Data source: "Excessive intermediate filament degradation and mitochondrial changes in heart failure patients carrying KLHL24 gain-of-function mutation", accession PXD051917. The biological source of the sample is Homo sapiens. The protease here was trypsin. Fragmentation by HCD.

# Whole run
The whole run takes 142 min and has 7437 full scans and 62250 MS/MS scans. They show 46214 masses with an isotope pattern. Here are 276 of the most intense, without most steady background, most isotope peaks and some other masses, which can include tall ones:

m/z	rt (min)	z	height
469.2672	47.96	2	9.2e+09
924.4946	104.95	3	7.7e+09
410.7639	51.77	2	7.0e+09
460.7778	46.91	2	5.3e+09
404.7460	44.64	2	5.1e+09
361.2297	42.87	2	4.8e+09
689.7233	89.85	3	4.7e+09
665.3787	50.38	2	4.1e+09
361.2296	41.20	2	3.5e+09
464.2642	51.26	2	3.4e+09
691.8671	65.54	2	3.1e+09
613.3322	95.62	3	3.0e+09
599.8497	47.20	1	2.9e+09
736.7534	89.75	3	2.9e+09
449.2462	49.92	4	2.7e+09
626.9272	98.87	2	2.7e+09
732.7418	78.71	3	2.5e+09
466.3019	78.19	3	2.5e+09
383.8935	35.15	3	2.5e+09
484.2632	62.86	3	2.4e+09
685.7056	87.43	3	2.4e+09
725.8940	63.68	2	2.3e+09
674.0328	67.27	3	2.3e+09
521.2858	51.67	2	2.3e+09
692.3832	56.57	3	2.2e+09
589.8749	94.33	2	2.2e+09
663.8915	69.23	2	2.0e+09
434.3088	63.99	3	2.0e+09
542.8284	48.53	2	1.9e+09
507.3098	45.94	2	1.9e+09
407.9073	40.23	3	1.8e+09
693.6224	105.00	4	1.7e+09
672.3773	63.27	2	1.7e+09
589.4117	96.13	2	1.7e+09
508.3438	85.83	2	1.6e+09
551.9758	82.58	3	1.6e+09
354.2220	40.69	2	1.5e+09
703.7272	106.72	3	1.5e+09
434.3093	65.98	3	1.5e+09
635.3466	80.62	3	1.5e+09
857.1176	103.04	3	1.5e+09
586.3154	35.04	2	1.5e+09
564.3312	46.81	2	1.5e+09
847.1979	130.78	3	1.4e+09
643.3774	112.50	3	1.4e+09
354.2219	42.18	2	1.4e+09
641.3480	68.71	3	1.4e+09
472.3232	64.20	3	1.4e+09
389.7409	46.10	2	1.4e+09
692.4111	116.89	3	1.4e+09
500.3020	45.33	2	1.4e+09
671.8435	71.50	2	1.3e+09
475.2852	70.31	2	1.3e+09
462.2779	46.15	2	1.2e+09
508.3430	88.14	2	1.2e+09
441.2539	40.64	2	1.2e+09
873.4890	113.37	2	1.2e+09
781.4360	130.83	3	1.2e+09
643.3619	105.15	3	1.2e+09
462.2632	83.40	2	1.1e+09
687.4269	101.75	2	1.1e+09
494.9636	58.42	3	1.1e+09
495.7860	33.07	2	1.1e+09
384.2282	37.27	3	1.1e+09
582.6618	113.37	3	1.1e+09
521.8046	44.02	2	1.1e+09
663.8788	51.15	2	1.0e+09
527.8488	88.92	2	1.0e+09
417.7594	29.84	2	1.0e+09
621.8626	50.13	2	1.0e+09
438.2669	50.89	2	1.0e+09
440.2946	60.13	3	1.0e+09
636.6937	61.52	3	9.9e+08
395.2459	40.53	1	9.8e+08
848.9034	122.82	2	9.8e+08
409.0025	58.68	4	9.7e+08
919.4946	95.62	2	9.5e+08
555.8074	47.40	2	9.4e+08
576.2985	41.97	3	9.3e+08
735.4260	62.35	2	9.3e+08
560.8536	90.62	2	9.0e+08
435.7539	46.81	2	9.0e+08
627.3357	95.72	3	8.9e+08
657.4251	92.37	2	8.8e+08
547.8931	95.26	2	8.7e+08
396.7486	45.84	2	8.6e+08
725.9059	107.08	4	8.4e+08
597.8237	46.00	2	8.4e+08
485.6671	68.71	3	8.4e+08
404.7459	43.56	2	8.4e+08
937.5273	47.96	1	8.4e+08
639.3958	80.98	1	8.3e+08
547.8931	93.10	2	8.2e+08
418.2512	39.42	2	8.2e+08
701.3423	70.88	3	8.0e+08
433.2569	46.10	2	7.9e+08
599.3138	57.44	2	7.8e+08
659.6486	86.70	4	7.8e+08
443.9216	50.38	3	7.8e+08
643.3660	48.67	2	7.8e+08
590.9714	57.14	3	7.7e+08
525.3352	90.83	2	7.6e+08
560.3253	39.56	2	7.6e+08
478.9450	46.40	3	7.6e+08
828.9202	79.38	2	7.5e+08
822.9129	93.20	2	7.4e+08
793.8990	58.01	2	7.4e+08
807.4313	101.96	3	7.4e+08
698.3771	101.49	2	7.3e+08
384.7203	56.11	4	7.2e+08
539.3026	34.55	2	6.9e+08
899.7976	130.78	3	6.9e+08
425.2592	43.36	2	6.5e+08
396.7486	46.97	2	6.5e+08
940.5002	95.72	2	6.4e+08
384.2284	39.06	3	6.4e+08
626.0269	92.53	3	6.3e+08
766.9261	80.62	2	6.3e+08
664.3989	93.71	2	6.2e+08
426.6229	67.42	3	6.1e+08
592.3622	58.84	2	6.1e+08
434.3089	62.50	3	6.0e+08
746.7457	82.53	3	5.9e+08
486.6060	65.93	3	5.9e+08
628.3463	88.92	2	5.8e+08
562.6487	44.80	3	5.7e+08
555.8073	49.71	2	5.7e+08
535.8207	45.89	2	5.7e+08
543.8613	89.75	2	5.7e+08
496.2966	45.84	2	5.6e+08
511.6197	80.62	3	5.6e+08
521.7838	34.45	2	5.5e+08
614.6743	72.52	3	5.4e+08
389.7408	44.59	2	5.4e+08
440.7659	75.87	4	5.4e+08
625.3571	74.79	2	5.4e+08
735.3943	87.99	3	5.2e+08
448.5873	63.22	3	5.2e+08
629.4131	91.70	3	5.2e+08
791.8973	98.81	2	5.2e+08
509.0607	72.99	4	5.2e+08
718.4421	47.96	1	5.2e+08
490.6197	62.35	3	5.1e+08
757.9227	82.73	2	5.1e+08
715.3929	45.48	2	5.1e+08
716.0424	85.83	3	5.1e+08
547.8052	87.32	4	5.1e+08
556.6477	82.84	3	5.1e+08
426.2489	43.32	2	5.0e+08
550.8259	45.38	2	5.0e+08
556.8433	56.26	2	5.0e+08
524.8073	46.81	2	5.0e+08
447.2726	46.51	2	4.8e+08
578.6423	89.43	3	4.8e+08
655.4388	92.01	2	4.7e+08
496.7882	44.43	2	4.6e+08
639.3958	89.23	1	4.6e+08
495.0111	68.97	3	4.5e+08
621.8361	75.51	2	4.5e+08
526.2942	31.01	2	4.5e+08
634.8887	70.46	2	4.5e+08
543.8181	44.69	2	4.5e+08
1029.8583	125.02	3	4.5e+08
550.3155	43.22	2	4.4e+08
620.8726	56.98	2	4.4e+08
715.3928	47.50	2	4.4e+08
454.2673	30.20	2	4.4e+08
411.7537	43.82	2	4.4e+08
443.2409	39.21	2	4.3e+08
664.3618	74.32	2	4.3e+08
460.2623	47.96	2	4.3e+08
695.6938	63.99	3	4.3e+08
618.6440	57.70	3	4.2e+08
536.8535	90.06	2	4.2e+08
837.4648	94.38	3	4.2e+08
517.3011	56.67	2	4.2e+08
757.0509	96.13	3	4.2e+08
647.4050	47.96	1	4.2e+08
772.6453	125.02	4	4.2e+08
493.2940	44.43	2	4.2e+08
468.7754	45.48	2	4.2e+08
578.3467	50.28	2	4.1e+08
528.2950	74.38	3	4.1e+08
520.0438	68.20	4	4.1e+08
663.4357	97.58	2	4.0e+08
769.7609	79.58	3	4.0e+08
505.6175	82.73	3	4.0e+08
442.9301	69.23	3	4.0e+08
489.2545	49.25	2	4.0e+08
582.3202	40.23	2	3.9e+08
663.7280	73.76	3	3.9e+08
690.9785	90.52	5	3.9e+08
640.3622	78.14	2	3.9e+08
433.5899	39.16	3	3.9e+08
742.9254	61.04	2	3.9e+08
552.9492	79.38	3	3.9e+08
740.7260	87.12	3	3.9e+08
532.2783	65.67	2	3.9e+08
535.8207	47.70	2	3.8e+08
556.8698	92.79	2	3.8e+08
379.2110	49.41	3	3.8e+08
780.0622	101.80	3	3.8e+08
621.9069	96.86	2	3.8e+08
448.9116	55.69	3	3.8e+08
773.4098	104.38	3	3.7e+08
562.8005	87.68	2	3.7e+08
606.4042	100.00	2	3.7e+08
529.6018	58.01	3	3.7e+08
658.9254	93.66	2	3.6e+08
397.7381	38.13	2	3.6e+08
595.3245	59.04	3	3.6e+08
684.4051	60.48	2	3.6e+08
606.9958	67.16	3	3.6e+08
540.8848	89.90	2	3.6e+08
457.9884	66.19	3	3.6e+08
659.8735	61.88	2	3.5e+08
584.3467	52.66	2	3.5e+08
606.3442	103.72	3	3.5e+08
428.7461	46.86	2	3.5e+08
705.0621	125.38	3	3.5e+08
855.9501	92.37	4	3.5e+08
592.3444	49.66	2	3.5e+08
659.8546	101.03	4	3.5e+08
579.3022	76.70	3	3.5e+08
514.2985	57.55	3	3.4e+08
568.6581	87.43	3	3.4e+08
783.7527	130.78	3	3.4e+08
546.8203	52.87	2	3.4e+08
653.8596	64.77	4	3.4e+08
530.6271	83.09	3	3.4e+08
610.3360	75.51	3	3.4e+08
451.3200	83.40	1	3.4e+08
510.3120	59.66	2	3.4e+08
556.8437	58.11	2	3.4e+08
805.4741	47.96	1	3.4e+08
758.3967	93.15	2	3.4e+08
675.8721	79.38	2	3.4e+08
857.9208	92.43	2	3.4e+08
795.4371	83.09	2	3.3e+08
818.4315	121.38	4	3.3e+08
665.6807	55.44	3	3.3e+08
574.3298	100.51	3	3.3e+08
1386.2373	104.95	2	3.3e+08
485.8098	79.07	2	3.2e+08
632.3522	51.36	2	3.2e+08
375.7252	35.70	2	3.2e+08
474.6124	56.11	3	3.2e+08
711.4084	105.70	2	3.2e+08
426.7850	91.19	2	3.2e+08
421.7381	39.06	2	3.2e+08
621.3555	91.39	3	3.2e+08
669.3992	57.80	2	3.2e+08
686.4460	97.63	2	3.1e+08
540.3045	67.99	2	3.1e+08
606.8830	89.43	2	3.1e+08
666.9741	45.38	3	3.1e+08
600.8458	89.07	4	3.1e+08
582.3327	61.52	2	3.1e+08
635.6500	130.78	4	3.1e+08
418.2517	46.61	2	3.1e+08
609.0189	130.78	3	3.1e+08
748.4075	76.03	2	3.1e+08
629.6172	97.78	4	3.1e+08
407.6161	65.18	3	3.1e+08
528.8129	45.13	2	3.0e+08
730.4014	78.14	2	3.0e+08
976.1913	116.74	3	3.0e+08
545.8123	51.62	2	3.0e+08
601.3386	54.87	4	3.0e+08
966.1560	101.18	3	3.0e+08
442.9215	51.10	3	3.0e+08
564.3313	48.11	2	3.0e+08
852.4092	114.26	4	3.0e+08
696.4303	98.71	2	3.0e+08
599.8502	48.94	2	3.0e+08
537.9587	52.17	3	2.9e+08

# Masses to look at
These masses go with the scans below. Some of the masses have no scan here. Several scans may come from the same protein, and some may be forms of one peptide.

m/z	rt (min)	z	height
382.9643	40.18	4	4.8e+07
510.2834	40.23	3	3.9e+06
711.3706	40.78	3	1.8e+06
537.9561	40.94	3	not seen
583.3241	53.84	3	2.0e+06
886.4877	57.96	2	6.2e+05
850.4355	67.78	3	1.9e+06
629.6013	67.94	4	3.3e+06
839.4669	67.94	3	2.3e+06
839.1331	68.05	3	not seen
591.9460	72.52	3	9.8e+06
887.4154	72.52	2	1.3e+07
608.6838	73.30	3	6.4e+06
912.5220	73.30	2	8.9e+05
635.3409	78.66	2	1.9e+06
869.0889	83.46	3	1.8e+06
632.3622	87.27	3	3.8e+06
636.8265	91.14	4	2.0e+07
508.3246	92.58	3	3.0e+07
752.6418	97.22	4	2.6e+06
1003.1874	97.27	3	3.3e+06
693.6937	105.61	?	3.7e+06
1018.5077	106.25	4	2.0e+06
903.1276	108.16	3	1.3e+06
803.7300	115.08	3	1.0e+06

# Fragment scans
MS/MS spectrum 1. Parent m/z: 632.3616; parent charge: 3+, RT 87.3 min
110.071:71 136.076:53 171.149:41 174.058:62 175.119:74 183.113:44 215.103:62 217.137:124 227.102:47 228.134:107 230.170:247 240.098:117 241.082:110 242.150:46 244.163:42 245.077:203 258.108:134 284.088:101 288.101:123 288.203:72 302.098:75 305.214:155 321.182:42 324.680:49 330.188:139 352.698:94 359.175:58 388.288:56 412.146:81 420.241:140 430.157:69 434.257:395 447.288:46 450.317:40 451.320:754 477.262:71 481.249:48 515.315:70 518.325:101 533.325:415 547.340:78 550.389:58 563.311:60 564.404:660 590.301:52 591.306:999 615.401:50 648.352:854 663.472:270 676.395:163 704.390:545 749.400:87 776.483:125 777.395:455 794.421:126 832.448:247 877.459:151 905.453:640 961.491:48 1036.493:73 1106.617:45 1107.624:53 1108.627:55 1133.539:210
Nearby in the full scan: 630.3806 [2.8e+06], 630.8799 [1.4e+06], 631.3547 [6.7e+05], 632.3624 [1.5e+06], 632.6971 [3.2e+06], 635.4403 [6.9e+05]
Fragment matches: 451.32 [y1], 564.40 [y2], 663.47 [y3], 420.24 [b1], 477.26 [b2], 591.31 [b3], 704.39 [b4], 832.45 [b5], 961.49 [b6], 1133.54 [b8], 563.31 [a3], 676.40 [a4], 284.09 [EGD-H2O internal], 302.10 [EGD internal], 430.16 [QEGD internal], 305.21 [tag ion]
Possible sequences: {"[TMTpro]-DGNIQEGDVVLK[TMTpro]": "99%"}

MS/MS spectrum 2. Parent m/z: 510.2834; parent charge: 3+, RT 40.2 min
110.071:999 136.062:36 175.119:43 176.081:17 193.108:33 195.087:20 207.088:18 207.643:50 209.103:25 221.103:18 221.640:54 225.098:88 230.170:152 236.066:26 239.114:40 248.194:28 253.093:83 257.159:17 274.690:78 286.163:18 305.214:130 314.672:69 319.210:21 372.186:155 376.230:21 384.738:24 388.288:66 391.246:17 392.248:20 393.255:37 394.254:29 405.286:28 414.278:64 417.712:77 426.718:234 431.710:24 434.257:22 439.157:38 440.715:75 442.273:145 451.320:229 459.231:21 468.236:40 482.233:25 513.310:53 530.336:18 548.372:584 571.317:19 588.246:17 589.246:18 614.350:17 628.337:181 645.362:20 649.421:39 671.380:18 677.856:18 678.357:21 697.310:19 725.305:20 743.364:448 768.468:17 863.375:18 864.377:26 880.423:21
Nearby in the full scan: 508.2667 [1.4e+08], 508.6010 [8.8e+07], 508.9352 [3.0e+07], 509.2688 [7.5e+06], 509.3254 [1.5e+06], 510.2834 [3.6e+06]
Fragment matches: 451.32 [y1], 548.37 [y2], 274.69 [y2(2+)], 649.42 [y3], 442.27 [b1], 221.64 [b1(2+)], 513.31 [b2], 257.16 [b2(2+)], 628.34 [b3], 314.67 [b3(2+)], 743.36 [b4], 372.19 [b4(2+)], 880.42 [b5], 440.72 [b5(2+)], 768.47 [y4-H2O], 384.74 [y4-H2O(2+)], 431.71 [b5-H2O(2+)], 482.23 [b6-H2O(2+)], 414.28 [a1], 221.10 [HT-H2O internal], 225.10 [DH-CO internal], 239.11 [HT internal], 253.09 [DH internal], 439.16 [ADDH internal], 110.07 [imm(H)], 305.21 [tag ion]
Possible sequences: {"[TMTpro]-HADDHTPK[TMTpro]": "99%"}

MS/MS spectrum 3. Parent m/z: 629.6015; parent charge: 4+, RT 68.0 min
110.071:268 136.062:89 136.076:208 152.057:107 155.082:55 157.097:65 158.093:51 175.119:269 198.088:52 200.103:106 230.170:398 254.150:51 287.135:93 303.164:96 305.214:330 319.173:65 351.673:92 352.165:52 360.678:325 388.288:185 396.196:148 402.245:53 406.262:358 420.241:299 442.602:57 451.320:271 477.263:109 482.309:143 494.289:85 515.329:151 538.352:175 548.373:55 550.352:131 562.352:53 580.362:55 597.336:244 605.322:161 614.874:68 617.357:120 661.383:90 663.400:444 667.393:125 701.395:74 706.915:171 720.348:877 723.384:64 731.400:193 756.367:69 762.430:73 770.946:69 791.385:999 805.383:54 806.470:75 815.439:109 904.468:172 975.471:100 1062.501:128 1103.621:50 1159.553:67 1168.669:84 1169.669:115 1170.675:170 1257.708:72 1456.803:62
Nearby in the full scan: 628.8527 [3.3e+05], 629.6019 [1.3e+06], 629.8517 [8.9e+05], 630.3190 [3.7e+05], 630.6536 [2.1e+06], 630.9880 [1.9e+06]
Fragment matches: 451.32 [y1], 538.35 [y2], 667.39 [y3], 550.35 [y4(2+)], 614.87 [y5(2+)], 663.40 [y6(2+)], 442.60 [y6(3+)], 706.92 [y7(2+)], 770.95 [y8(2+)], 806.47 [y9(2+)], 420.24 [b1], 477.26 [b2], 605.32 [b3], 720.35 [b4], 791.39 [b5], 904.47 [b6], 762.43 [y8-NH3(2+)], 200.10 [AQ internal], 287.14 [AQS internal], 562.35 [EK[TMTpro] internal], 305.21 [tag ion]
Possible sequences: {"[TMTpro]-DGQDAIAQSPEK[TMTpro]ESK[TMTpro]": "99%"}

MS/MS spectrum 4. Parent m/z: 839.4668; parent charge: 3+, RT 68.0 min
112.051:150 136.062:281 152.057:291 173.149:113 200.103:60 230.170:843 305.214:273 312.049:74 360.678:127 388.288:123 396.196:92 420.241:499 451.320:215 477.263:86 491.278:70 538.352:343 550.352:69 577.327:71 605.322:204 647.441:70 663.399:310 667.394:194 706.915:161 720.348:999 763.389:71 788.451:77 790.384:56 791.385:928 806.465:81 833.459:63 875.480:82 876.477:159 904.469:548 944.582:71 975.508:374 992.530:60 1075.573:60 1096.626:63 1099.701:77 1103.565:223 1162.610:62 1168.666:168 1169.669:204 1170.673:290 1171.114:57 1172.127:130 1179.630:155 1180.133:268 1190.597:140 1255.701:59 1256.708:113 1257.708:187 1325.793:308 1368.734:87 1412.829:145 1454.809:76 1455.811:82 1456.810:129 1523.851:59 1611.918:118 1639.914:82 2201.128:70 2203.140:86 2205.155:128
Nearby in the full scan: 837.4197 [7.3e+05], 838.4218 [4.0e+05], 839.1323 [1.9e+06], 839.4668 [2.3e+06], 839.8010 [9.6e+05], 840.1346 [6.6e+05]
Fragment matches: 451.32 [y1], 538.35 [y2], 667.39 [y3], 1099.70 [y4], 550.35 [y4(2+)], 1325.79 [y6], 663.40 [y6(2+)], 1412.83 [y7], 706.92 [y7(2+)], 1611.92 [y9], 806.47 [y9(2+)], 420.24 [b1], 477.26 [b2], 605.32 [b3], 720.35 [b4], 791.39 [b5], 904.47 [b6], 975.51 [b7], 1103.57 [b8], 1190.60 [b9], 1523.85 [y8-NH3], 577.33 [a3], 763.39 [a5], 876.48 [a6], 1075.57 [a8], 1162.61 [a9], 833.46 [prec-NH3(3+)], 200.10 [AQ internal], 788.45 [PEK[TMTpro]E internal], 875.48 [PEK[TMTpro]ES internal], 305.21 [tag ion]
Possible sequences: {"[TMTpro]-DGQDAIAQSPEK[TMTpro]ESK[TMTpro] as its M+1 isotope": "99%"}

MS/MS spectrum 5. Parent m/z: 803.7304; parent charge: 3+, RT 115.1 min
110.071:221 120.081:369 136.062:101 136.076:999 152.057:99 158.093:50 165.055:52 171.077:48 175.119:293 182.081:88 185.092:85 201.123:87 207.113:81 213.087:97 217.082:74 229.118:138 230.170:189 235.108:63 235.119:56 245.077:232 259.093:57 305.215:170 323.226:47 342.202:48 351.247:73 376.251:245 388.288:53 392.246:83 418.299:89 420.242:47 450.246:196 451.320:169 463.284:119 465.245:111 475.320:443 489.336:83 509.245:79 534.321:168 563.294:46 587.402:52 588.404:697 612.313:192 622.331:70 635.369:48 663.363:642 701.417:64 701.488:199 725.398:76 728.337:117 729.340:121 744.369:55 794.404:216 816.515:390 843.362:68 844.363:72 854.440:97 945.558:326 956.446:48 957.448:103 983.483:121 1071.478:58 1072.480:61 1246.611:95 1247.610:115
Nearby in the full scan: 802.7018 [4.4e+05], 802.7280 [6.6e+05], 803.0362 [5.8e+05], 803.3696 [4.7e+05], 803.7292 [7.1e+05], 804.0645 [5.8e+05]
Fragment matches: 182.08 [y1], 744.37 [y7], 376.25 [b1], 475.32 [b2], 588.40 [b3], 701.49 [b4], 816.52 [b5], 945.56 [b6], 342.20 [LID internal], 110.07 [imm(H)], 136.08 [imm(Y)], 305.22 [tag ion]
Possible sequences: {"[TMTpro]-AVLIDEVC[Carbamidomethyl]TMNDGPHSALY": "90%"}

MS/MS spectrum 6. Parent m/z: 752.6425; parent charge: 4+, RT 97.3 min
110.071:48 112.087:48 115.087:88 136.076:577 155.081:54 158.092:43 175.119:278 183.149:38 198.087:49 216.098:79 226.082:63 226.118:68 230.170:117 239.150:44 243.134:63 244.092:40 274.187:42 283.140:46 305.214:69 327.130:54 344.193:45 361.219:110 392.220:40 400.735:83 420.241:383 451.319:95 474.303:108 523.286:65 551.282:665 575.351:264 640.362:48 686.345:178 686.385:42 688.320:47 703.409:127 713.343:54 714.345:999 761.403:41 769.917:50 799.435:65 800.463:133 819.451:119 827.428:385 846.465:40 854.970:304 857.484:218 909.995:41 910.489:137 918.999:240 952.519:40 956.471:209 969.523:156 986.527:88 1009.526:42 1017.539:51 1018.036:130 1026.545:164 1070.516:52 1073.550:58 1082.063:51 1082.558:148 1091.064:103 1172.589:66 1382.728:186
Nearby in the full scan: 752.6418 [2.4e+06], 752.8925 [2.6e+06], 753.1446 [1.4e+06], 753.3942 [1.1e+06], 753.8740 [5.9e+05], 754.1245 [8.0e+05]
Fragment matches: 175.12 [y1], 274.19 [y2], 361.22 [y3], 474.30 [y4], 575.35 [y5], 703.41 [y6], 800.46 [y7], 400.74 [y7(2+)], 857.48 [y8], 986.53 [y9], 1172.59 [y11], 1382.73 [y13], 769.92 [y14(2+)], 819.45 [y15(2+)], 854.97 [y16(2+)], 919.00 [y17(2+)], 969.52 [y18(2+)], 1026.55 [y19(2+)], 1091.06 [y20(2+)], 420.24 [b1], 551.28 [b2], 714.35 [b3], 827.43 [b4], 956.47 [b5], 1070.52 [b6], 158.09 [y1-NH3], 344.19 [y3-NH3], 686.39 [y6-NH3], 392.22 [y7-NH3(2+)], 761.40 [y14-NH3(2+)], 846.47 [y16-NH3(2+)], 910.00 [y17-H2O(2+)], 910.49 [y17-NH3(2+)], 1017.54 [y19-H2O(2+)], 1018.04 [y19-NH3(2+)], 1082.06 [y20-H2O(2+)], 1082.56 [y20-NH3(2+)], 523.29 [a2], 686.35 [a3], 799.44 [a4], 155.08 [GP internal], 198.09 [NT-H2O internal], 216.10 [NT internal], 226.08 [EN-H2O internal], 226.12 [PQ internal], 243.13 [LE internal], 244.09 [EN internal], 283.14 [GPQ internal], 112.09 [imm(R-NH3)], 136.08 [imm(Y)], 305.21 [tag ion]
Possible sequences: {"[TMTpro]-DMYLENTQAVRPLGEEGPQTLSVR": "99%"}

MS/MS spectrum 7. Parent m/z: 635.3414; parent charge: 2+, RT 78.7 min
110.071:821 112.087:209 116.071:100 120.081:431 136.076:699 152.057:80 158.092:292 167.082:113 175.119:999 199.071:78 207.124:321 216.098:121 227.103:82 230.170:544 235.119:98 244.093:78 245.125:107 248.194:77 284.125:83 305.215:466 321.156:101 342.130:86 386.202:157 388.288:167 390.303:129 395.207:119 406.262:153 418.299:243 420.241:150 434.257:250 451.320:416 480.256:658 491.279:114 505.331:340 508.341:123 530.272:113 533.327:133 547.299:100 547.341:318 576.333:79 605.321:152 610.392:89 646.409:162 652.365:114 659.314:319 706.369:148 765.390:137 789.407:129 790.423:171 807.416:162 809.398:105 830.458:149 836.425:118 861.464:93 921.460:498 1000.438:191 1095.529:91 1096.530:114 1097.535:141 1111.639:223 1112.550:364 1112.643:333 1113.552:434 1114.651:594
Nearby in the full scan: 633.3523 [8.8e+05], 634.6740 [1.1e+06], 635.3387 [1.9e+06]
Fragment matches: 175.12 [y1], 480.26 [y4], 836.43 [y7], 434.26 [b1], 547.34 [b2], 790.42 [b4], 861.46 [b5], 158.09 [y1-NH3], 245.13 [y2-NH3], 406.26 [a1], 112.09 [imm(R-NH3)], 120.08 [imm(F)], 305.22 [tag ion]
Possible sequences: {"[TMTpro]-ELQDAFSR": "98%"}

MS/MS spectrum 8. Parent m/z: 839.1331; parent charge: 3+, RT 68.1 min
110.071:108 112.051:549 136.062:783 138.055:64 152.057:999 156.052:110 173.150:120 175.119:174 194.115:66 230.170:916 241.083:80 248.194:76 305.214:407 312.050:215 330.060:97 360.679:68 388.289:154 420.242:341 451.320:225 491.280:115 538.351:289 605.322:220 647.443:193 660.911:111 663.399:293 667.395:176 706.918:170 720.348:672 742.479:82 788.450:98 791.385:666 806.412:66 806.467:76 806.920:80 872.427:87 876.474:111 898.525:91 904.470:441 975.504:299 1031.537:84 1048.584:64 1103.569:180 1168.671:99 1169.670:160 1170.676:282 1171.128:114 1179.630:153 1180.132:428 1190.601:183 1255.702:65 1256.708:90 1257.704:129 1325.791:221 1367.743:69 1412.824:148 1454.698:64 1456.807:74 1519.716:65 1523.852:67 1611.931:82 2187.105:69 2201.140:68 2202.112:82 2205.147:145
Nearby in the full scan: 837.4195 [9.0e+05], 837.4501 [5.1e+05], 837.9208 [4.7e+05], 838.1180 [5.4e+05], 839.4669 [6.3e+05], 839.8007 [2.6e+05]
The same neutral mass as scan 3, in a different charge state and at about the same time. Shared peaks include scan 3's b5, b6, y1, y2, y3, y6(2+), y7(2+) and y9(2+).
Fragment matches: 451.32 [y1], 538.35 [y2], 667.40 [y3], 1325.79 [y6], 663.40 [y6(2+)], 1412.82 [y7], 706.92 [y7(2+)], 1611.93 [y9], 806.47 [y9(2+)], 898.53 [y11(2+)], 1048.58 [y14(2+)], 420.24 [b1], 605.32 [b3], 720.35 [b4], 791.39 [b5], 904.47 [b6], 975.50 [b7], 1103.57 [b8], 1190.60 [b9], 1523.85 [y8-NH3], 876.47 [a6], 788.45 [PEK[TMTpro]E internal], 305.21 [tag ion]
Possible sequences: {"[TMTpro]-DGQDAIAQSPEK[TMTpro]ESK[TMTpro]": "99%"}

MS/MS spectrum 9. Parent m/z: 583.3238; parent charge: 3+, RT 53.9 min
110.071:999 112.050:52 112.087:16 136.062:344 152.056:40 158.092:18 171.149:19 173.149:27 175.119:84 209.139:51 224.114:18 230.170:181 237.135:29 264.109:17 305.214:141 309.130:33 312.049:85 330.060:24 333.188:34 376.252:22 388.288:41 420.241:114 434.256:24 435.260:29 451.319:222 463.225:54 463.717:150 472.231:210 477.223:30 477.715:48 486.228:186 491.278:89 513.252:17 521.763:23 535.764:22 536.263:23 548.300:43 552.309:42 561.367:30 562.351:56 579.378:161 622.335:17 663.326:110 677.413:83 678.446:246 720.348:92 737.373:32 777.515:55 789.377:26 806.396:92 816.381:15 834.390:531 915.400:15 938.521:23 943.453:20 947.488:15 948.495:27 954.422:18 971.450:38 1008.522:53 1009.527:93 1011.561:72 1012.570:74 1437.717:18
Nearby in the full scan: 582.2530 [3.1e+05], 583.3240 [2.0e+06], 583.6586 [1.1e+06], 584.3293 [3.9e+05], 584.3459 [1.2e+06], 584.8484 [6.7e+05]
Fragment matches: 451.32 [y1], 579.38 [y2], 678.45 [y3], 777.52 [y4], 420.24 [b1], 548.30 [b2], 663.33 [b3], 720.35 [b4], 834.39 [b5], 971.45 [b6], 486.23 [b6(2+)], 535.76 [b7(2+)], 561.37 [y2-H2O], 562.35 [y2-NH3], 816.38 [b5-H2O], 954.42 [b6-NH3], 477.22 [b6-H2O(2+)], 477.72 [b6-NH3(2+)], 806.40 [a5], 943.45 [a6], 209.14 [HV-CO internal], 237.14 [HV internal], 309.13 [GNH internal], 110.07 [imm(H)], 305.21 [tag ion], 536.26 [b7(2+)+i]
Possible sequences: {"[TMTpro]-DQN[Deamidated]GNHVVQK[TMTpro]": "99%"}

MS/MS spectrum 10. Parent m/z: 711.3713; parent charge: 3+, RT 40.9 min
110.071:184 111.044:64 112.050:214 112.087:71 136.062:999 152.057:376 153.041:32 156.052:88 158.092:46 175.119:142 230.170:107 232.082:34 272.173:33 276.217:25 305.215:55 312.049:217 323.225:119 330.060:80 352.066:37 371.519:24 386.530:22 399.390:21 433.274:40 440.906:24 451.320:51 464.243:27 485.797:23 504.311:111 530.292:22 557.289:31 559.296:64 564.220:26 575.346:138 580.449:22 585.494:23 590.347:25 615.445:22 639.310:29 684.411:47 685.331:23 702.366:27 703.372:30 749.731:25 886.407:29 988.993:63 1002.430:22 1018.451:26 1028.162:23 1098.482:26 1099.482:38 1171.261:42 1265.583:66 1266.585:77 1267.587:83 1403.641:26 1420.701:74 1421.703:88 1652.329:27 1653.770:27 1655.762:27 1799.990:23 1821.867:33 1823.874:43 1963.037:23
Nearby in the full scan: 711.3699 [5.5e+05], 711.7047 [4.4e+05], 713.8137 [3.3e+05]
Fragment matches: no assignments
Possible sequences: no peptide assigned

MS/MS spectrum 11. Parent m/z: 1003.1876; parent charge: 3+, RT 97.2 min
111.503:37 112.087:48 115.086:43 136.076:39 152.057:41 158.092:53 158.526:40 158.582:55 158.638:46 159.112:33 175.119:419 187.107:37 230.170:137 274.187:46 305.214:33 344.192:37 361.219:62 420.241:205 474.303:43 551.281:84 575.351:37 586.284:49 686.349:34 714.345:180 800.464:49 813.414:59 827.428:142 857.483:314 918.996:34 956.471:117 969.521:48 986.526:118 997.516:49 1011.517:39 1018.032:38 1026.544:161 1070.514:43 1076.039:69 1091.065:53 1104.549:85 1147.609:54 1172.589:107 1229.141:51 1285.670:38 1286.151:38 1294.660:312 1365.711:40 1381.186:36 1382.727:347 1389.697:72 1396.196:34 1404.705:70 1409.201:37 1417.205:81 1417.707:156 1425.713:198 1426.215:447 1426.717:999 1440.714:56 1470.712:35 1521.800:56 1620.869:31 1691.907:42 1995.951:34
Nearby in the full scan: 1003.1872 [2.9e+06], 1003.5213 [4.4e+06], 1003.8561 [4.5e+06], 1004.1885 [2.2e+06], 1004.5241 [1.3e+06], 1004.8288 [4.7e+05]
Same neutral mass as scan 6, in a different charge state and at about the same time. Shared peaks include scan 6's y8, y9, y11, y13, y17(2+), y18(2+), y19(2+) and y20(2+).
Fragment matches: 175.12 [y1], 274.19 [y2], 361.22 [y3], 474.30 [y4], 575.35 [y5], 800.46 [y7], 857.48 [y8], 986.53 [y9], 1172.59 [y11], 1285.67 [y12], 1382.73 [y13], 919.00 [y17(2+)], 969.52 [y18(2+)], 1026.54 [y19(2+)], 1091.07 [y20(2+)], 1147.61 [y21(2+)], 1229.14 [y22(2+)], 1294.66 [y23(2+)], 420.24 [b1], 551.28 [b2], 714.35 [b3], 827.43 [b4], 956.47 [b5], 1070.51 [b6], 813.41 [b11(2+)], 1011.52 [b15(2+)], 1076.04 [b16(2+)], 1104.55 [b17(2+)], 158.09 [y1-NH3], 344.19 [y3-NH3], 1365.71 [y13-NH3], 1521.80 [y14-NH3], 1620.87 [y15-NH3], 1691.91 [y16-NH3], 1018.03 [y19-NH3(2+)], 1286.15 [y23-NH3(2+)], 686.35 [a3], 997.52 [prec-NH3(3+)], 159.11 [SV-CO internal], 187.11 [SV internal], 112.09 [imm(R-NH3)], 136.08 [imm(Y)], 305.21 [tag ion]
Possible sequences: {"[TMTpro]-DMYLENTQAVRPLGEEGPQTLSVR": "99%"}

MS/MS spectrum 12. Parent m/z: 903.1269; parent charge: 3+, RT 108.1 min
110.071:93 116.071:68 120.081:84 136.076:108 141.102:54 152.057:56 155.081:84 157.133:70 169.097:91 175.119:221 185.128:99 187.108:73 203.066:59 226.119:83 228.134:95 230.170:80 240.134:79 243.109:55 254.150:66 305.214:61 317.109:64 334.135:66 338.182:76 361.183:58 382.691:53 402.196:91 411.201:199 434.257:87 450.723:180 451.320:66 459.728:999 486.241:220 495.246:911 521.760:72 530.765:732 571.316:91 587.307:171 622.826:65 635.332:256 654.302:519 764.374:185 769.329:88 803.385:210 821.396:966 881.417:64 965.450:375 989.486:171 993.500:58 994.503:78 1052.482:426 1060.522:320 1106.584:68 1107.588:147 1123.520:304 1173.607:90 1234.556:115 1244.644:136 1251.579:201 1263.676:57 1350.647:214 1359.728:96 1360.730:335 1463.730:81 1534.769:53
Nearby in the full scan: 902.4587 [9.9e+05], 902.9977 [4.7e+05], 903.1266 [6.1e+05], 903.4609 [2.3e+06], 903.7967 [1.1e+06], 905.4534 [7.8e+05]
Fragment matches: 175.12 [y1], 338.18 [y2], 654.30 [y5], 769.33 [y6], 965.45 [y8], 1052.48 [y9], 1123.52 [y10], 1251.58 [y11], 1350.65 [y12], 1463.73 [y13], 1534.77 [y14], 635.33 [b4], 764.37 [b5], 821.40 [b6], 989.49 [b8], 1060.52 [b9], 1173.61 [b10], 1244.64 [b11], 1234.56 [y11-NH3], 803.39 [b6-H2O], 141.10 [PA-CO internal], 155.08 [GP internal], 157.13 [AL-CO internal], 169.10 [PA internal], 185.13 [AL internal], 226.12 [GPA internal], 228.13 [VQ internal], 240.13 [PAA internal], 136.08 [imm(Y)], 305.21 [tag ion]
Possible sequences: {"[TMTpro]-SAGDEGPAALAIVQASPVDC[Carbamidomethyl]GVYR": "99%"}

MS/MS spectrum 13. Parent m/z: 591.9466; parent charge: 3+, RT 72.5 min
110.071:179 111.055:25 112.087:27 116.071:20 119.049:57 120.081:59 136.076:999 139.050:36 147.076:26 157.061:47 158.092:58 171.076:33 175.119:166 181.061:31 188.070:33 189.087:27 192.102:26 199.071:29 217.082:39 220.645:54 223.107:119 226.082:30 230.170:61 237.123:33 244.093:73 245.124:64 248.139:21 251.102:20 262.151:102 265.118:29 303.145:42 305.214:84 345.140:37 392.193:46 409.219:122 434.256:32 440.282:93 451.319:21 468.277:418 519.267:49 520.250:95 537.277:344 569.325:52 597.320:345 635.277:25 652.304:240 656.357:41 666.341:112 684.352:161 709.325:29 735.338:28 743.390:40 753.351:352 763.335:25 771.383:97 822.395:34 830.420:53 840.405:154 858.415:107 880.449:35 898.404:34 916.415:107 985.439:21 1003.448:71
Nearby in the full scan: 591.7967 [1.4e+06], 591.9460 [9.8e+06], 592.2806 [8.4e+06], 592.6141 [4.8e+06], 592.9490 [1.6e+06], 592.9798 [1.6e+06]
Fragment matches: 175.12 [y1], 262.15 [y2], 409.22 [y3], 537.28 [y4], 652.30 [y5], 753.35 [y6], 916.42 [y7], 1003.45 [y8], 468.28 [b1], 597.32 [b2], 684.35 [b3], 771.38 [b4], 858.42 [b5], 158.09 [y1-NH3], 245.12 [y2-NH3], 392.19 [y3-NH3], 519.27 [y4-H2O], 520.25 [y4-NH3], 635.28 [y5-NH3], 735.34 [y6-H2O], 898.40 [y7-H2O], 985.44 [y8-H2O], 666.34 [b3-H2O], 840.41 [b5-H2O], 440.28 [a1], 569.33 [a2], 656.36 [a3], 743.39 [a4], 830.42 [a5], 189.09 [ES-CO internal], 199.07 [ES-H2O internal], 217.08 [ES internal], 223.11 [SY-CO internal], 237.12 [YT-CO internal], 244.09 [DQ internal], 251.10 [SY internal], 265.12 [YT internal], 345.14 [TDQ internal], 112.09 [imm(R-NH3)], 120.08 [imm(F)], 136.08 [imm(Y)], 305.21 [tag ion]
Possible sequences: {"[TMTpro]-YESSSYTDQFSR": "99%"}

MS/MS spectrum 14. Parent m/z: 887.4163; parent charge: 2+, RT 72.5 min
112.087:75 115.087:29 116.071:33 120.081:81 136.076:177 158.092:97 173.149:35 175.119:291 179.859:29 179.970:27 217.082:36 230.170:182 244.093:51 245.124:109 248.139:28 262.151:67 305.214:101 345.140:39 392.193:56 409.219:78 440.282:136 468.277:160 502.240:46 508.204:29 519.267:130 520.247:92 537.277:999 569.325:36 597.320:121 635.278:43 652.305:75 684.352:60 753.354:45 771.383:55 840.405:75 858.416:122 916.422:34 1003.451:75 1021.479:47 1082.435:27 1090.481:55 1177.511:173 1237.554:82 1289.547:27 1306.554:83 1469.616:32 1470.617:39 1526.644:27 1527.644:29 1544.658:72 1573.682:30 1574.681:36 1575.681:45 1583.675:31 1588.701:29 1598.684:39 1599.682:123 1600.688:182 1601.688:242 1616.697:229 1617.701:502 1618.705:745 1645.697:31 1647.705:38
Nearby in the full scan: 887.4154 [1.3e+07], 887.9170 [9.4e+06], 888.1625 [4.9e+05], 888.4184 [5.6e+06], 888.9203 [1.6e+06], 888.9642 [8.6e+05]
The same neutral mass as scan 13, at another charge and at about the same time. Recurring here: scan 13's y1, y2, y3, y4, y5, y6, y7 and y8.
Fragment matches: 175.12 [y1], 262.15 [y2], 409.22 [y3], 537.28 [y4], 652.31 [y5], 753.35 [y6], 916.42 [y7], 1003.45 [y8], 1090.48 [y9], 1177.51 [y10], 1306.55 [y11], 468.28 [b1], 597.32 [b2], 684.35 [b3], 771.38 [b4], 858.42 [b5], 1021.48 [b6], 1237.55 [b8], 158.09 [y1-NH3], 245.12 [y2-NH3], 392.19 [y3-NH3], 519.27 [y4-H2O], 520.25 [y4-NH3], 635.28 [y5-NH3], 840.41 [b5-H2O], 440.28 [a1], 569.33 [a2], 217.08 [ES internal], 244.09 [DQ internal], 345.14 [TDQ internal], 508.20 [YTDQ internal], 112.09 [imm(R-NH3)], 120.08 [imm(F)], 136.08 [imm(Y)], 305.21 [tag ion]
Possible sequences: {"[TMTpro]-YESSSYTDQFSR": "99%"}

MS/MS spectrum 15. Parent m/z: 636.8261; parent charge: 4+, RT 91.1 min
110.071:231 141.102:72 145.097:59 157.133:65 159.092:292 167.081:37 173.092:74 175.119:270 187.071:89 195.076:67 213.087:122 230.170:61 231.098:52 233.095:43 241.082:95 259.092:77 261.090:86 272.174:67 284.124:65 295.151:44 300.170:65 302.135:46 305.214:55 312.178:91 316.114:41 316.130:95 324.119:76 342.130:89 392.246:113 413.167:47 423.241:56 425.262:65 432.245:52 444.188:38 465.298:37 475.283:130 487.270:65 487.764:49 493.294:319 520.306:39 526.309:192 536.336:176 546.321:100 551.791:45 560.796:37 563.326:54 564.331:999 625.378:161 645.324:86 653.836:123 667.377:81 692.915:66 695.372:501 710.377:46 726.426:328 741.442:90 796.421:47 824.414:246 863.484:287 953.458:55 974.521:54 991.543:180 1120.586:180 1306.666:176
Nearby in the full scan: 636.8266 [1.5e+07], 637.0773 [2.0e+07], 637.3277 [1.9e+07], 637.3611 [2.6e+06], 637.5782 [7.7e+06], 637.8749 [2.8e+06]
Fragment matches: 175.12 [y1], 312.18 [y2], 425.26 [y3], 526.31 [y4], 625.38 [y5], 726.43 [y6], 863.48 [y7], 432.25 [y7(2+)], 991.54 [y8], 1120.59 [y9], 560.80 [y9(2+)], 1306.67 [y10], 653.84 [y10(2+)], 710.38 [y11(2+)], 796.42 [y13(2+)], 392.25 [b1], 493.29 [b2], 564.33 [b3], 695.37 [b4], 824.41 [b5], 953.46 [b6], 295.15 [y2-NH3], 423.24 [y7-H2O(2+)], 974.52 [y8-NH3], 487.27 [y8-H2O(2+)], 487.76 [y8-NH3(2+)], 551.79 [y9-H2O(2+)], 645.32 [y10-NH3(2+)], 475.28 [b2-H2O], 546.32 [b3-H2O], 465.30 [a2], 536.34 [a3], 667.38 [a4], 145.10 [TA-CO internal], 173.09 [TA internal], 213.09 [ET-H2O internal], 231.10 [ET internal], 233.10 [ME-CO internal], 241.08 [EE-H2O internal], 259.09 [EE internal], 261.09 [ME internal], 272.17 [IW-CO internal], 284.12 [ETA-H2O internal], 300.17 [IW internal], 302.14 [ETA internal], 316.13 [WE internal], 444.19 [WEQ internal], 110.07 [imm(H)], 159.09 [imm(W)], 305.21 [tag ion]
Possible sequences: {"[TMTpro]-STAMEETAIWEQHTVTLHR": "99%"}

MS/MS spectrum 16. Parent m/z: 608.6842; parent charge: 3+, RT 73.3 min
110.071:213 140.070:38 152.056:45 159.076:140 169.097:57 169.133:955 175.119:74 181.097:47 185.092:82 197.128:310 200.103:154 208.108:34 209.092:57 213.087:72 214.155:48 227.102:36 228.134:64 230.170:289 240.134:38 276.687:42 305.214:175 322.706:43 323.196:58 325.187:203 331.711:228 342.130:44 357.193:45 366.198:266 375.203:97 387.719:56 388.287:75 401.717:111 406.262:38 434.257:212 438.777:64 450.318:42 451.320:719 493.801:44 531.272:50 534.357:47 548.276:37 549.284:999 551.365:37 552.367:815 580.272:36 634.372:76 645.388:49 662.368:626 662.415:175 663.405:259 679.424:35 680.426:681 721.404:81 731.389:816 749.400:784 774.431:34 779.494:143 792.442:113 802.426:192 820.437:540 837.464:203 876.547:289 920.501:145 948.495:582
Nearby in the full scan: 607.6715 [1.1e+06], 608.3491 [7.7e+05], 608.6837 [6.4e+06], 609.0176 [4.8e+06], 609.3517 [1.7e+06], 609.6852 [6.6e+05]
Fragment matches: 451.32 [y1], 552.37 [y2], 276.69 [y2(2+)], 680.43 [y3], 779.49 [y4], 876.55 [y5], 438.78 [y5(2+)], 434.26 [b1], 549.28 [b2], 662.37 [b3], 749.40 [b4], 820.44 [b5], 948.50 [b6], 534.36 [y2-H2O], 662.42 [y3-H2O], 663.41 [y3-NH3], 331.71 [y3-H2O(2+)], 493.80 [y6-H2O(2+)], 531.27 [b2-H2O], 731.39 [b4-H2O], 802.43 [b5-H2O], 406.26 [a1], 634.37 [a3], 721.40 [a4], 792.44 [a5], 920.50 [a6], 159.08 [SA internal], 169.13 [PV-CO internal], 197.13 [PV internal], 200.10 [AQ internal], 228.13 [VQ internal], 325.19 [QPV internal], 305.21 [tag ion]
Possible sequences: {"[TMTpro]-EDLSAQPVQTK[TMTpro]": "99%"}

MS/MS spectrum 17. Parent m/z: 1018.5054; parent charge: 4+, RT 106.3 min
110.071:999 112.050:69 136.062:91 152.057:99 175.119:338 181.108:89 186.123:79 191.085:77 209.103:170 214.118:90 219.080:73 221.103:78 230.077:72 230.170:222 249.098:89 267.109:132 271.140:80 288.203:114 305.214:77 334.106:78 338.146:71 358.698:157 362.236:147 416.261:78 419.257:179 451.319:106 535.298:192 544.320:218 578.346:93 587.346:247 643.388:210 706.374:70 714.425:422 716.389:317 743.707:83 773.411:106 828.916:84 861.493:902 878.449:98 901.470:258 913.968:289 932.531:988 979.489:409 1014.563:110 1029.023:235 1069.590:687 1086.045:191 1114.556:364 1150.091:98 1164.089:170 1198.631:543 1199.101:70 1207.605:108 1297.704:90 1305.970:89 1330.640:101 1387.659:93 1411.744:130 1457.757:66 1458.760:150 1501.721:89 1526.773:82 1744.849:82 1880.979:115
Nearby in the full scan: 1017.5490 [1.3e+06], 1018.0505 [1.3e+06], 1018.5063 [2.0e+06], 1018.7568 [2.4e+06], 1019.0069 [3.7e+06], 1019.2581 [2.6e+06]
Fragment matches: 175.12 [y1], 288.20 [y2], 416.26 [y3], 544.32 [y4], 643.39 [y5], 714.43 [y6], 861.49 [y7], 932.53 [y8], 1069.59 [y9], 535.30 [y9(2+)], 1198.63 [y10], 1297.70 [y11], 1411.74 [y12], 706.37 [y12(2+)], 1526.77 [y13], 1744.85 [y15], 362.24 [b1], 419.26 [b2], 587.35 [b4], 716.39 [b5], 773.41 [b6], 901.47 [b7], 1014.56 [b8], 828.92 [b13(2+)], 878.45 [b14(2+)], 913.97 [b15(2+)], 979.49 [b16(2+)], 1029.02 [b17(2+)], 1086.05 [b18(2+)], 1114.56 [b19(2+)], 1164.09 [b20(2+)], 1207.61 [b21(2+)], 1330.64 [b23(2+)], 1387.66 [b24(2+)], 1501.72 [b26(2+)], 1199.10 [b21-NH3(2+)], 181.11 [HA-CO internal], 186.12 [VN-CO internal], 191.09 [SM-CO internal], 209.10 [HA internal], 214.12 [VN internal], 219.08 [SM internal], 230.08 [ND internal], 249.10 [EH-H2O internal], 267.11 [EH internal], 271.14 [VNG internal], 334.11 [SMD internal], 338.15 [EHA internal], 110.07 [imm(H)], 305.21 [tag ion]
Possible sequences: {"[TMTpro]-GGPAEGQLQENDRVAMVNGVSMDNVEHAFAVQQLR": "99%"}

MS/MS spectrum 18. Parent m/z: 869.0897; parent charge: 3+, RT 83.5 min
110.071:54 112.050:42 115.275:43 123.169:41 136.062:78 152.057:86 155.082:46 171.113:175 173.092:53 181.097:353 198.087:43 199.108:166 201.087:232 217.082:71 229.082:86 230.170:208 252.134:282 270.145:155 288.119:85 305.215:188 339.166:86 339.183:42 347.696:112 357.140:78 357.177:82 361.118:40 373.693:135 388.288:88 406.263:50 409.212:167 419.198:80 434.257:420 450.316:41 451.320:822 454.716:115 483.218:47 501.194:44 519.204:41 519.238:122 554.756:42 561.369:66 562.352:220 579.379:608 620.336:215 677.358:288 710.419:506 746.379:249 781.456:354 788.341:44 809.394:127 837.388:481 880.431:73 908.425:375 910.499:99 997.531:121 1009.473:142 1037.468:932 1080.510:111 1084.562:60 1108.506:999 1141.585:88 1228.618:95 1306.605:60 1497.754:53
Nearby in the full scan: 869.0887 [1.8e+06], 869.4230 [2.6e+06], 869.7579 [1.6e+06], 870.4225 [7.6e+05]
Fragment matches: 451.32 [y1], 579.38 [y2], 710.42 [y3], 781.46 [y4], 910.50 [y5], 997.53 [y6], 1084.56 [y7], 1141.59 [y8], 1228.62 [y9], 1497.75 [y12], 434.26 [b1], 620.34 [b2], 677.36 [b3], 837.39 [b4], 908.43 [b5], 1037.47 [b6], 1108.51 [b7], 1306.61 [b9], 561.37 [y2-H2O], 562.35 [y2-NH3], 406.26 [a1], 809.39 [a4], 880.43 [a5], 1009.47 [a6], 1080.51 [a7], 155.08 [TA-H2O internal], 171.11 [PT-CO internal], 173.09 [TA internal], 181.10 [PT-H2O internal], 199.11 [PT internal], 201.09 [AE internal], 217.08 [SE internal], 252.13 [APT-H2O internal], 270.15 [APT internal], 288.12 [SEA internal], 357.18 [PTAS internal], 361.12 [C[Carbamidomethyl]AE internal], 305.22 [tag ion]
Possible sequences: {"[TMTpro]-EWGC[Carbamidomethyl]AEAPTASGSSEAMQK[TMTpro]": "99%"}

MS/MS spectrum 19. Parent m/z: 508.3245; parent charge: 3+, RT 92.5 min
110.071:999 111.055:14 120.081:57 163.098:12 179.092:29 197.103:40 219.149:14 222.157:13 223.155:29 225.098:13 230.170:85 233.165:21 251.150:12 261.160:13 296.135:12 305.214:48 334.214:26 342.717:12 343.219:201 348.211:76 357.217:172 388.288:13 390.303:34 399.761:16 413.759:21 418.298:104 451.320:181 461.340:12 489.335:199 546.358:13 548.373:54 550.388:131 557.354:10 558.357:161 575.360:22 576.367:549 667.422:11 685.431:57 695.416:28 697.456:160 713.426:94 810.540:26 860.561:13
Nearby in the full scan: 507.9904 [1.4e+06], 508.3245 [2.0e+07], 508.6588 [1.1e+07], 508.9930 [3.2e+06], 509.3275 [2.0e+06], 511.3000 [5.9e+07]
Fragment matches: 451.32 [y1], 550.39 [y2], 697.46 [y3], 810.54 [y4], 418.30 [b1], 489.34 [b2], 576.37 [b3], 713.43 [b4], 357.22 [b4(2+)], 413.76 [b5(2+)], 558.36 [b3-H2O], 695.42 [b4-H2O], 348.21 [b4-H2O(2+)], 390.30 [a1], 461.34 [a2], 548.37 [a3], 685.43 [a4], 197.10 [SH-CO internal], 223.16 [HI-CO internal], 225.10 [SH internal], 233.17 [IF-CO internal], 251.15 [HI internal], 261.16 [IF internal], 296.14 [ASH internal], 110.07 [imm(H)], 120.08 [imm(F)], 305.21 [tag ion]
Possible sequences: {"[TMTpro]-LASHIFVK[TMTpro]": "99%"}

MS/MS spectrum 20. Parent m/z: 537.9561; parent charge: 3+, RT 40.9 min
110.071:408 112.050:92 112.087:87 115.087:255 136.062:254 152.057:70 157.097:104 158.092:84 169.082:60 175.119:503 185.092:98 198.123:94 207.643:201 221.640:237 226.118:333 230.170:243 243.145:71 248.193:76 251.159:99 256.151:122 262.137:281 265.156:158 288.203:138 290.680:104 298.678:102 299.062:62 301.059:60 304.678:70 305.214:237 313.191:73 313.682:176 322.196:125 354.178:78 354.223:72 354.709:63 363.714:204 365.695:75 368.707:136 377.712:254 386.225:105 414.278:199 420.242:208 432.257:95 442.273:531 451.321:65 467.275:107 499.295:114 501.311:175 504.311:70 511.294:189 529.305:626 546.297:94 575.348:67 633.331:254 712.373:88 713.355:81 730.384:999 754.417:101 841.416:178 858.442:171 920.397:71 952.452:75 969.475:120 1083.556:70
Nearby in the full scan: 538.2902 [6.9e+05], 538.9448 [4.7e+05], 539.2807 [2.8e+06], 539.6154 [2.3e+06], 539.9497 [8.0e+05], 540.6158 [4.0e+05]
Fragment matches: 175.12 [y1], 288.20 [y2], 432.26 [y4], 546.30 [y5], 633.33 [y6], 730.38 [y7], 365.70 [y7(2+)], 858.44 [y8], 1083.56 [y10], 442.27 [b1], 221.64 [b1(2+)], 529.31 [b2], 265.16 [b2(2+)], 313.68 [b3(2+)], 754.42 [b4], 377.71 [b4(2+)], 158.09 [y1-NH3], 712.37 [y7-H2O], 713.36 [y7-NH3], 841.42 [y8-NH3], 969.48 [y9-NH3], 511.29 [b2-H2O], 256.15 [b2-H2O(2+)], 304.68 [b3-H2O(2+)], 368.71 [b4-H2O(2+)], 414.28 [a1], 501.31 [a2], 157.10 [SP-CO internal], 185.09 [SP internal], 198.12 [PQ-CO internal], 226.12 [PQ internal], 354.18 [PQQ internal], 110.07 [imm(H)], 112.09 [imm(R-NH3)], 305.21 [tag ion]
Possible sequences: {"[TMTpro]-HSPQQPSNGSLR": "99%"}

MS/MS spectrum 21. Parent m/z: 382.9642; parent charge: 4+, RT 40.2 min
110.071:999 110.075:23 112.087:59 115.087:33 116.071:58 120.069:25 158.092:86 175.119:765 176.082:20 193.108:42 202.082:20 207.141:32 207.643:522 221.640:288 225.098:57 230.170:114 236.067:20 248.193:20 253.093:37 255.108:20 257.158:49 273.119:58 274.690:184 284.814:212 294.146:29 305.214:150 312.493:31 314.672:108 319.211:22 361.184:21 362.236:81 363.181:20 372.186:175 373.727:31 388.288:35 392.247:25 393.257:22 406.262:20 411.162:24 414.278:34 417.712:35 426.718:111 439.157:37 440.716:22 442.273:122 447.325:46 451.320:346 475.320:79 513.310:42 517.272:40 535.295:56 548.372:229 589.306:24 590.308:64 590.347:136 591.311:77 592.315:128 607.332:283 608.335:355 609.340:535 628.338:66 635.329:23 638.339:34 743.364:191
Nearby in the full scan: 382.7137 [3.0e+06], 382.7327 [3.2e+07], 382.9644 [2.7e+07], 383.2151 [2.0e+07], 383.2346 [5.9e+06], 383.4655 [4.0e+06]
The same neutral mass as scan 2, at another charge and at about the same time. Shared peaks include that scan's b3, b3(2+), b4, b4(2+), b5(2+), y1, y2 and y2(2+).
Fragment matches: 451.32 [y1], 548.37 [y2], 274.69 [y2(2+)], 442.27 [b1], 221.64 [b1(2+)], 513.31 [b2], 257.16 [b2(2+)], 628.34 [b3], 314.67 [b3(2+)], 743.36 [b4], 372.19 [b4(2+)], 440.72 [b5(2+)], 294.15 [b5(3+)], 363.18 [b4-H2O(2+)], 414.28 [a1], 439.16 [ADDH internal], 110.07 [imm(H)], 305.21 [tag ion]
Possible sequences: {"[TMTpro]-HADDHTPK[TMTpro]": "99%"}

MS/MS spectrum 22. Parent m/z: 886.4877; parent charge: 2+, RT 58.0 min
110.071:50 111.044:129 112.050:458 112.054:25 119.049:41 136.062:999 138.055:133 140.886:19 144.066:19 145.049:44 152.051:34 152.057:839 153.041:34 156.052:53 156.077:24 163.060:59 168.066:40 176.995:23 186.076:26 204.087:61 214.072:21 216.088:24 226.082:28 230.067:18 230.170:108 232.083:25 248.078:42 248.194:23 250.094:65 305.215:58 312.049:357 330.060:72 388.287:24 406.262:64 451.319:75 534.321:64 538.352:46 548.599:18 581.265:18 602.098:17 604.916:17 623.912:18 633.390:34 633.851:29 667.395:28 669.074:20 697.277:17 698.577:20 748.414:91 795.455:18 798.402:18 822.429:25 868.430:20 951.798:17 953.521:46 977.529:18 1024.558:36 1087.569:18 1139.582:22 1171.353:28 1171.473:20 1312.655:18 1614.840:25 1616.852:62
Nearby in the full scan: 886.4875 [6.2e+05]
Fragment matches: 451.32 [y1], 538.35 [y2], 667.40 [y3], 795.46 [y4], 953.52 [y6], 1024.56 [y7], 1139.58 [y8], 406.26 [b1], 534.32 [b2], 633.39 [b3], 748.41 [b4], 977.53 [b7], 1087.57 [b8-H2O], 305.22 [tag ion]
Possible sequences: {"[TMTpro]-TQVDAGTQESK[TMTpro]": "90%"}

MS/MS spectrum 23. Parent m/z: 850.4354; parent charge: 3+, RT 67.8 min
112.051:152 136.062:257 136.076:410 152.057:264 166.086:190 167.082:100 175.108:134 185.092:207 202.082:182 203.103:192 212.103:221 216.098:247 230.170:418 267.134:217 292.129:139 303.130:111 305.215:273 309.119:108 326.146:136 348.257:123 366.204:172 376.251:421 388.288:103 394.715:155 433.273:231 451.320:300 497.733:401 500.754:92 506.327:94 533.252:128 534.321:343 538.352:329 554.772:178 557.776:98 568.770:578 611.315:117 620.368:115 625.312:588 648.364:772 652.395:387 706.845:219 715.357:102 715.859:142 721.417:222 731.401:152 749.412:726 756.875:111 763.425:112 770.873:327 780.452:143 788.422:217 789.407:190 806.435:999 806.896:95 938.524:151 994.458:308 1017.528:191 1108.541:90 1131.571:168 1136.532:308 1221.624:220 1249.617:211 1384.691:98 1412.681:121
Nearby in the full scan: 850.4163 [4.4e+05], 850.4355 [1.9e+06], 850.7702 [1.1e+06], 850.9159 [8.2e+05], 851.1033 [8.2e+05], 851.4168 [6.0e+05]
Fragment matches: 451.32 [y1], 538.35 [y2], 652.40 [y3], 780.45 [y4], 938.52 [y6], 994.46 [b5], 497.73 [b5(2+)], 533.25 [b6(2+)], 1136.53 [b7], 568.77 [b7(2+)], 1249.62 [b8], 625.31 [b8(2+)], 1412.68 [b9], 706.85 [b9(2+)], 770.87 [b10(2+)], 763.43 [y4-NH3], 1108.54 [a7], 1221.62 [a8], 1384.69 [a9], 136.08 [imm(Y)], 305.22 [tag ion]
Possible sequences: {"[TMTpro]-C[Carbamidomethyl]REEDAAIYQASAQNSK[TMTpro]": "99%"}

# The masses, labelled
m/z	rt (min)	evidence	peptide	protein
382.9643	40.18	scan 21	[TMTpro]-HADDHTPK[TMTpro]	TJP1
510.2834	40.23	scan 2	[TMTpro]-HADDHTPK[TMTpro]	TJP1
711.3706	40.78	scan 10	no label	-
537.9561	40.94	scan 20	[TMTpro]-HSPQQPSNGSLR	TJP1
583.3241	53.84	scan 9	[TMTpro]-DQN[Deamidated]GNHVVQK[TMTpro]	PUM1 (or a close relative)
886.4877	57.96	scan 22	[TMTpro]-TQVDAGTQESK[TMTpro]	ALPK3
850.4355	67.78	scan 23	[TMTpro]-C[Carbamidomethyl]REEDAAIYQASAQNSK[TMTpro]	ALPK3
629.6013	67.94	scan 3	[TMTpro]-DGQDAIAQSPEK[TMTpro]ESK[TMTpro]	SLTM
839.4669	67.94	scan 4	[TMTpro]-DGQDAIAQSPEK[TMTpro]ESK[TMTpro] as its M+1 isotope	SLTM
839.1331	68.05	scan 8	[TMTpro]-DGQDAIAQSPEK[TMTpro]ESK[TMTpro]	SLTM
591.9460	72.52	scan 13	[TMTpro]-YESSSYTDQFSR	TJP1
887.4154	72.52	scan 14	[TMTpro]-YESSSYTDQFSR	TJP1
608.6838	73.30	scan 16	[TMTpro]-EDLSAQPVQTK[TMTpro]	TJP1
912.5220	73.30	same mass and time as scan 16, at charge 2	[TMTpro]-EDLSAQPVQTK[TMTpro]	TJP1
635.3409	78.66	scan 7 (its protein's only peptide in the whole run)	[TMTpro]-ELQDAFSR	EBNA1BP2 (rests on one peptide)
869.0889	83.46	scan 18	[TMTpro]-EWGC[Carbamidomethyl]AEAPTASGSSEAMQK[TMTpro]	ALPK3
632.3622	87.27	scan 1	[TMTpro]-DGNIQEGDVVLK[TMTpro]	TJP1
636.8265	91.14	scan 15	[TMTpro]-STAMEETAIWEQHTVTLHR	TJP1
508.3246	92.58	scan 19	[TMTpro]-LASHIFVK[TMTpro]	TJP1
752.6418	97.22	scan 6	[TMTpro]-DMYLENTQAVRPLGEEGPQTLSVR	ALPK3
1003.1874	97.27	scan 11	[TMTpro]-DMYLENTQAVRPLGEEGPQTLSVR	ALPK3
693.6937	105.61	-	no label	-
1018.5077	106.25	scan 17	[TMTpro]-GGPAEGQLQENDRVAMVNGVSMDNVEHAFAVQQLR	TJP1
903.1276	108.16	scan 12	[TMTpro]-SAGDEGPAALAIVQASPVDC[Carbamidomethyl]GVYR	ALPK3
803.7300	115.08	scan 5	[TMTpro]-AVLIDEVC[Carbamidomethyl]TMNDGPHSALY	PUM1

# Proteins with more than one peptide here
- Scans 1, 2, 13, 14, 15, 16, 17, 19, 20 and 21: 8 peptides of Tight junction protein 1 (TJP1, Q07157). These scans cover residues 10-28, 62-96, 202-209, 220-231, 328-339, 358-365, 619-629 and 1061-1072 of its 1748 residues.
- Scans 5 and 9: 2 peptides of Pumilio homolog 1 (PUM1, Q14671). These scans cover residues 967-976 and 1095-1113 of its 1186 residues. 1 of the peptides could also come from a close relative.
- Scans 6, 11, 12, 18, 22 and 23: 5 peptides of Alpha-protein kinase 3 (ALPK3, Q96L96). These scans cover residues 142-158, 417-440, 639-649, 1322-1345 and 1534-1552 of its 1705 residues.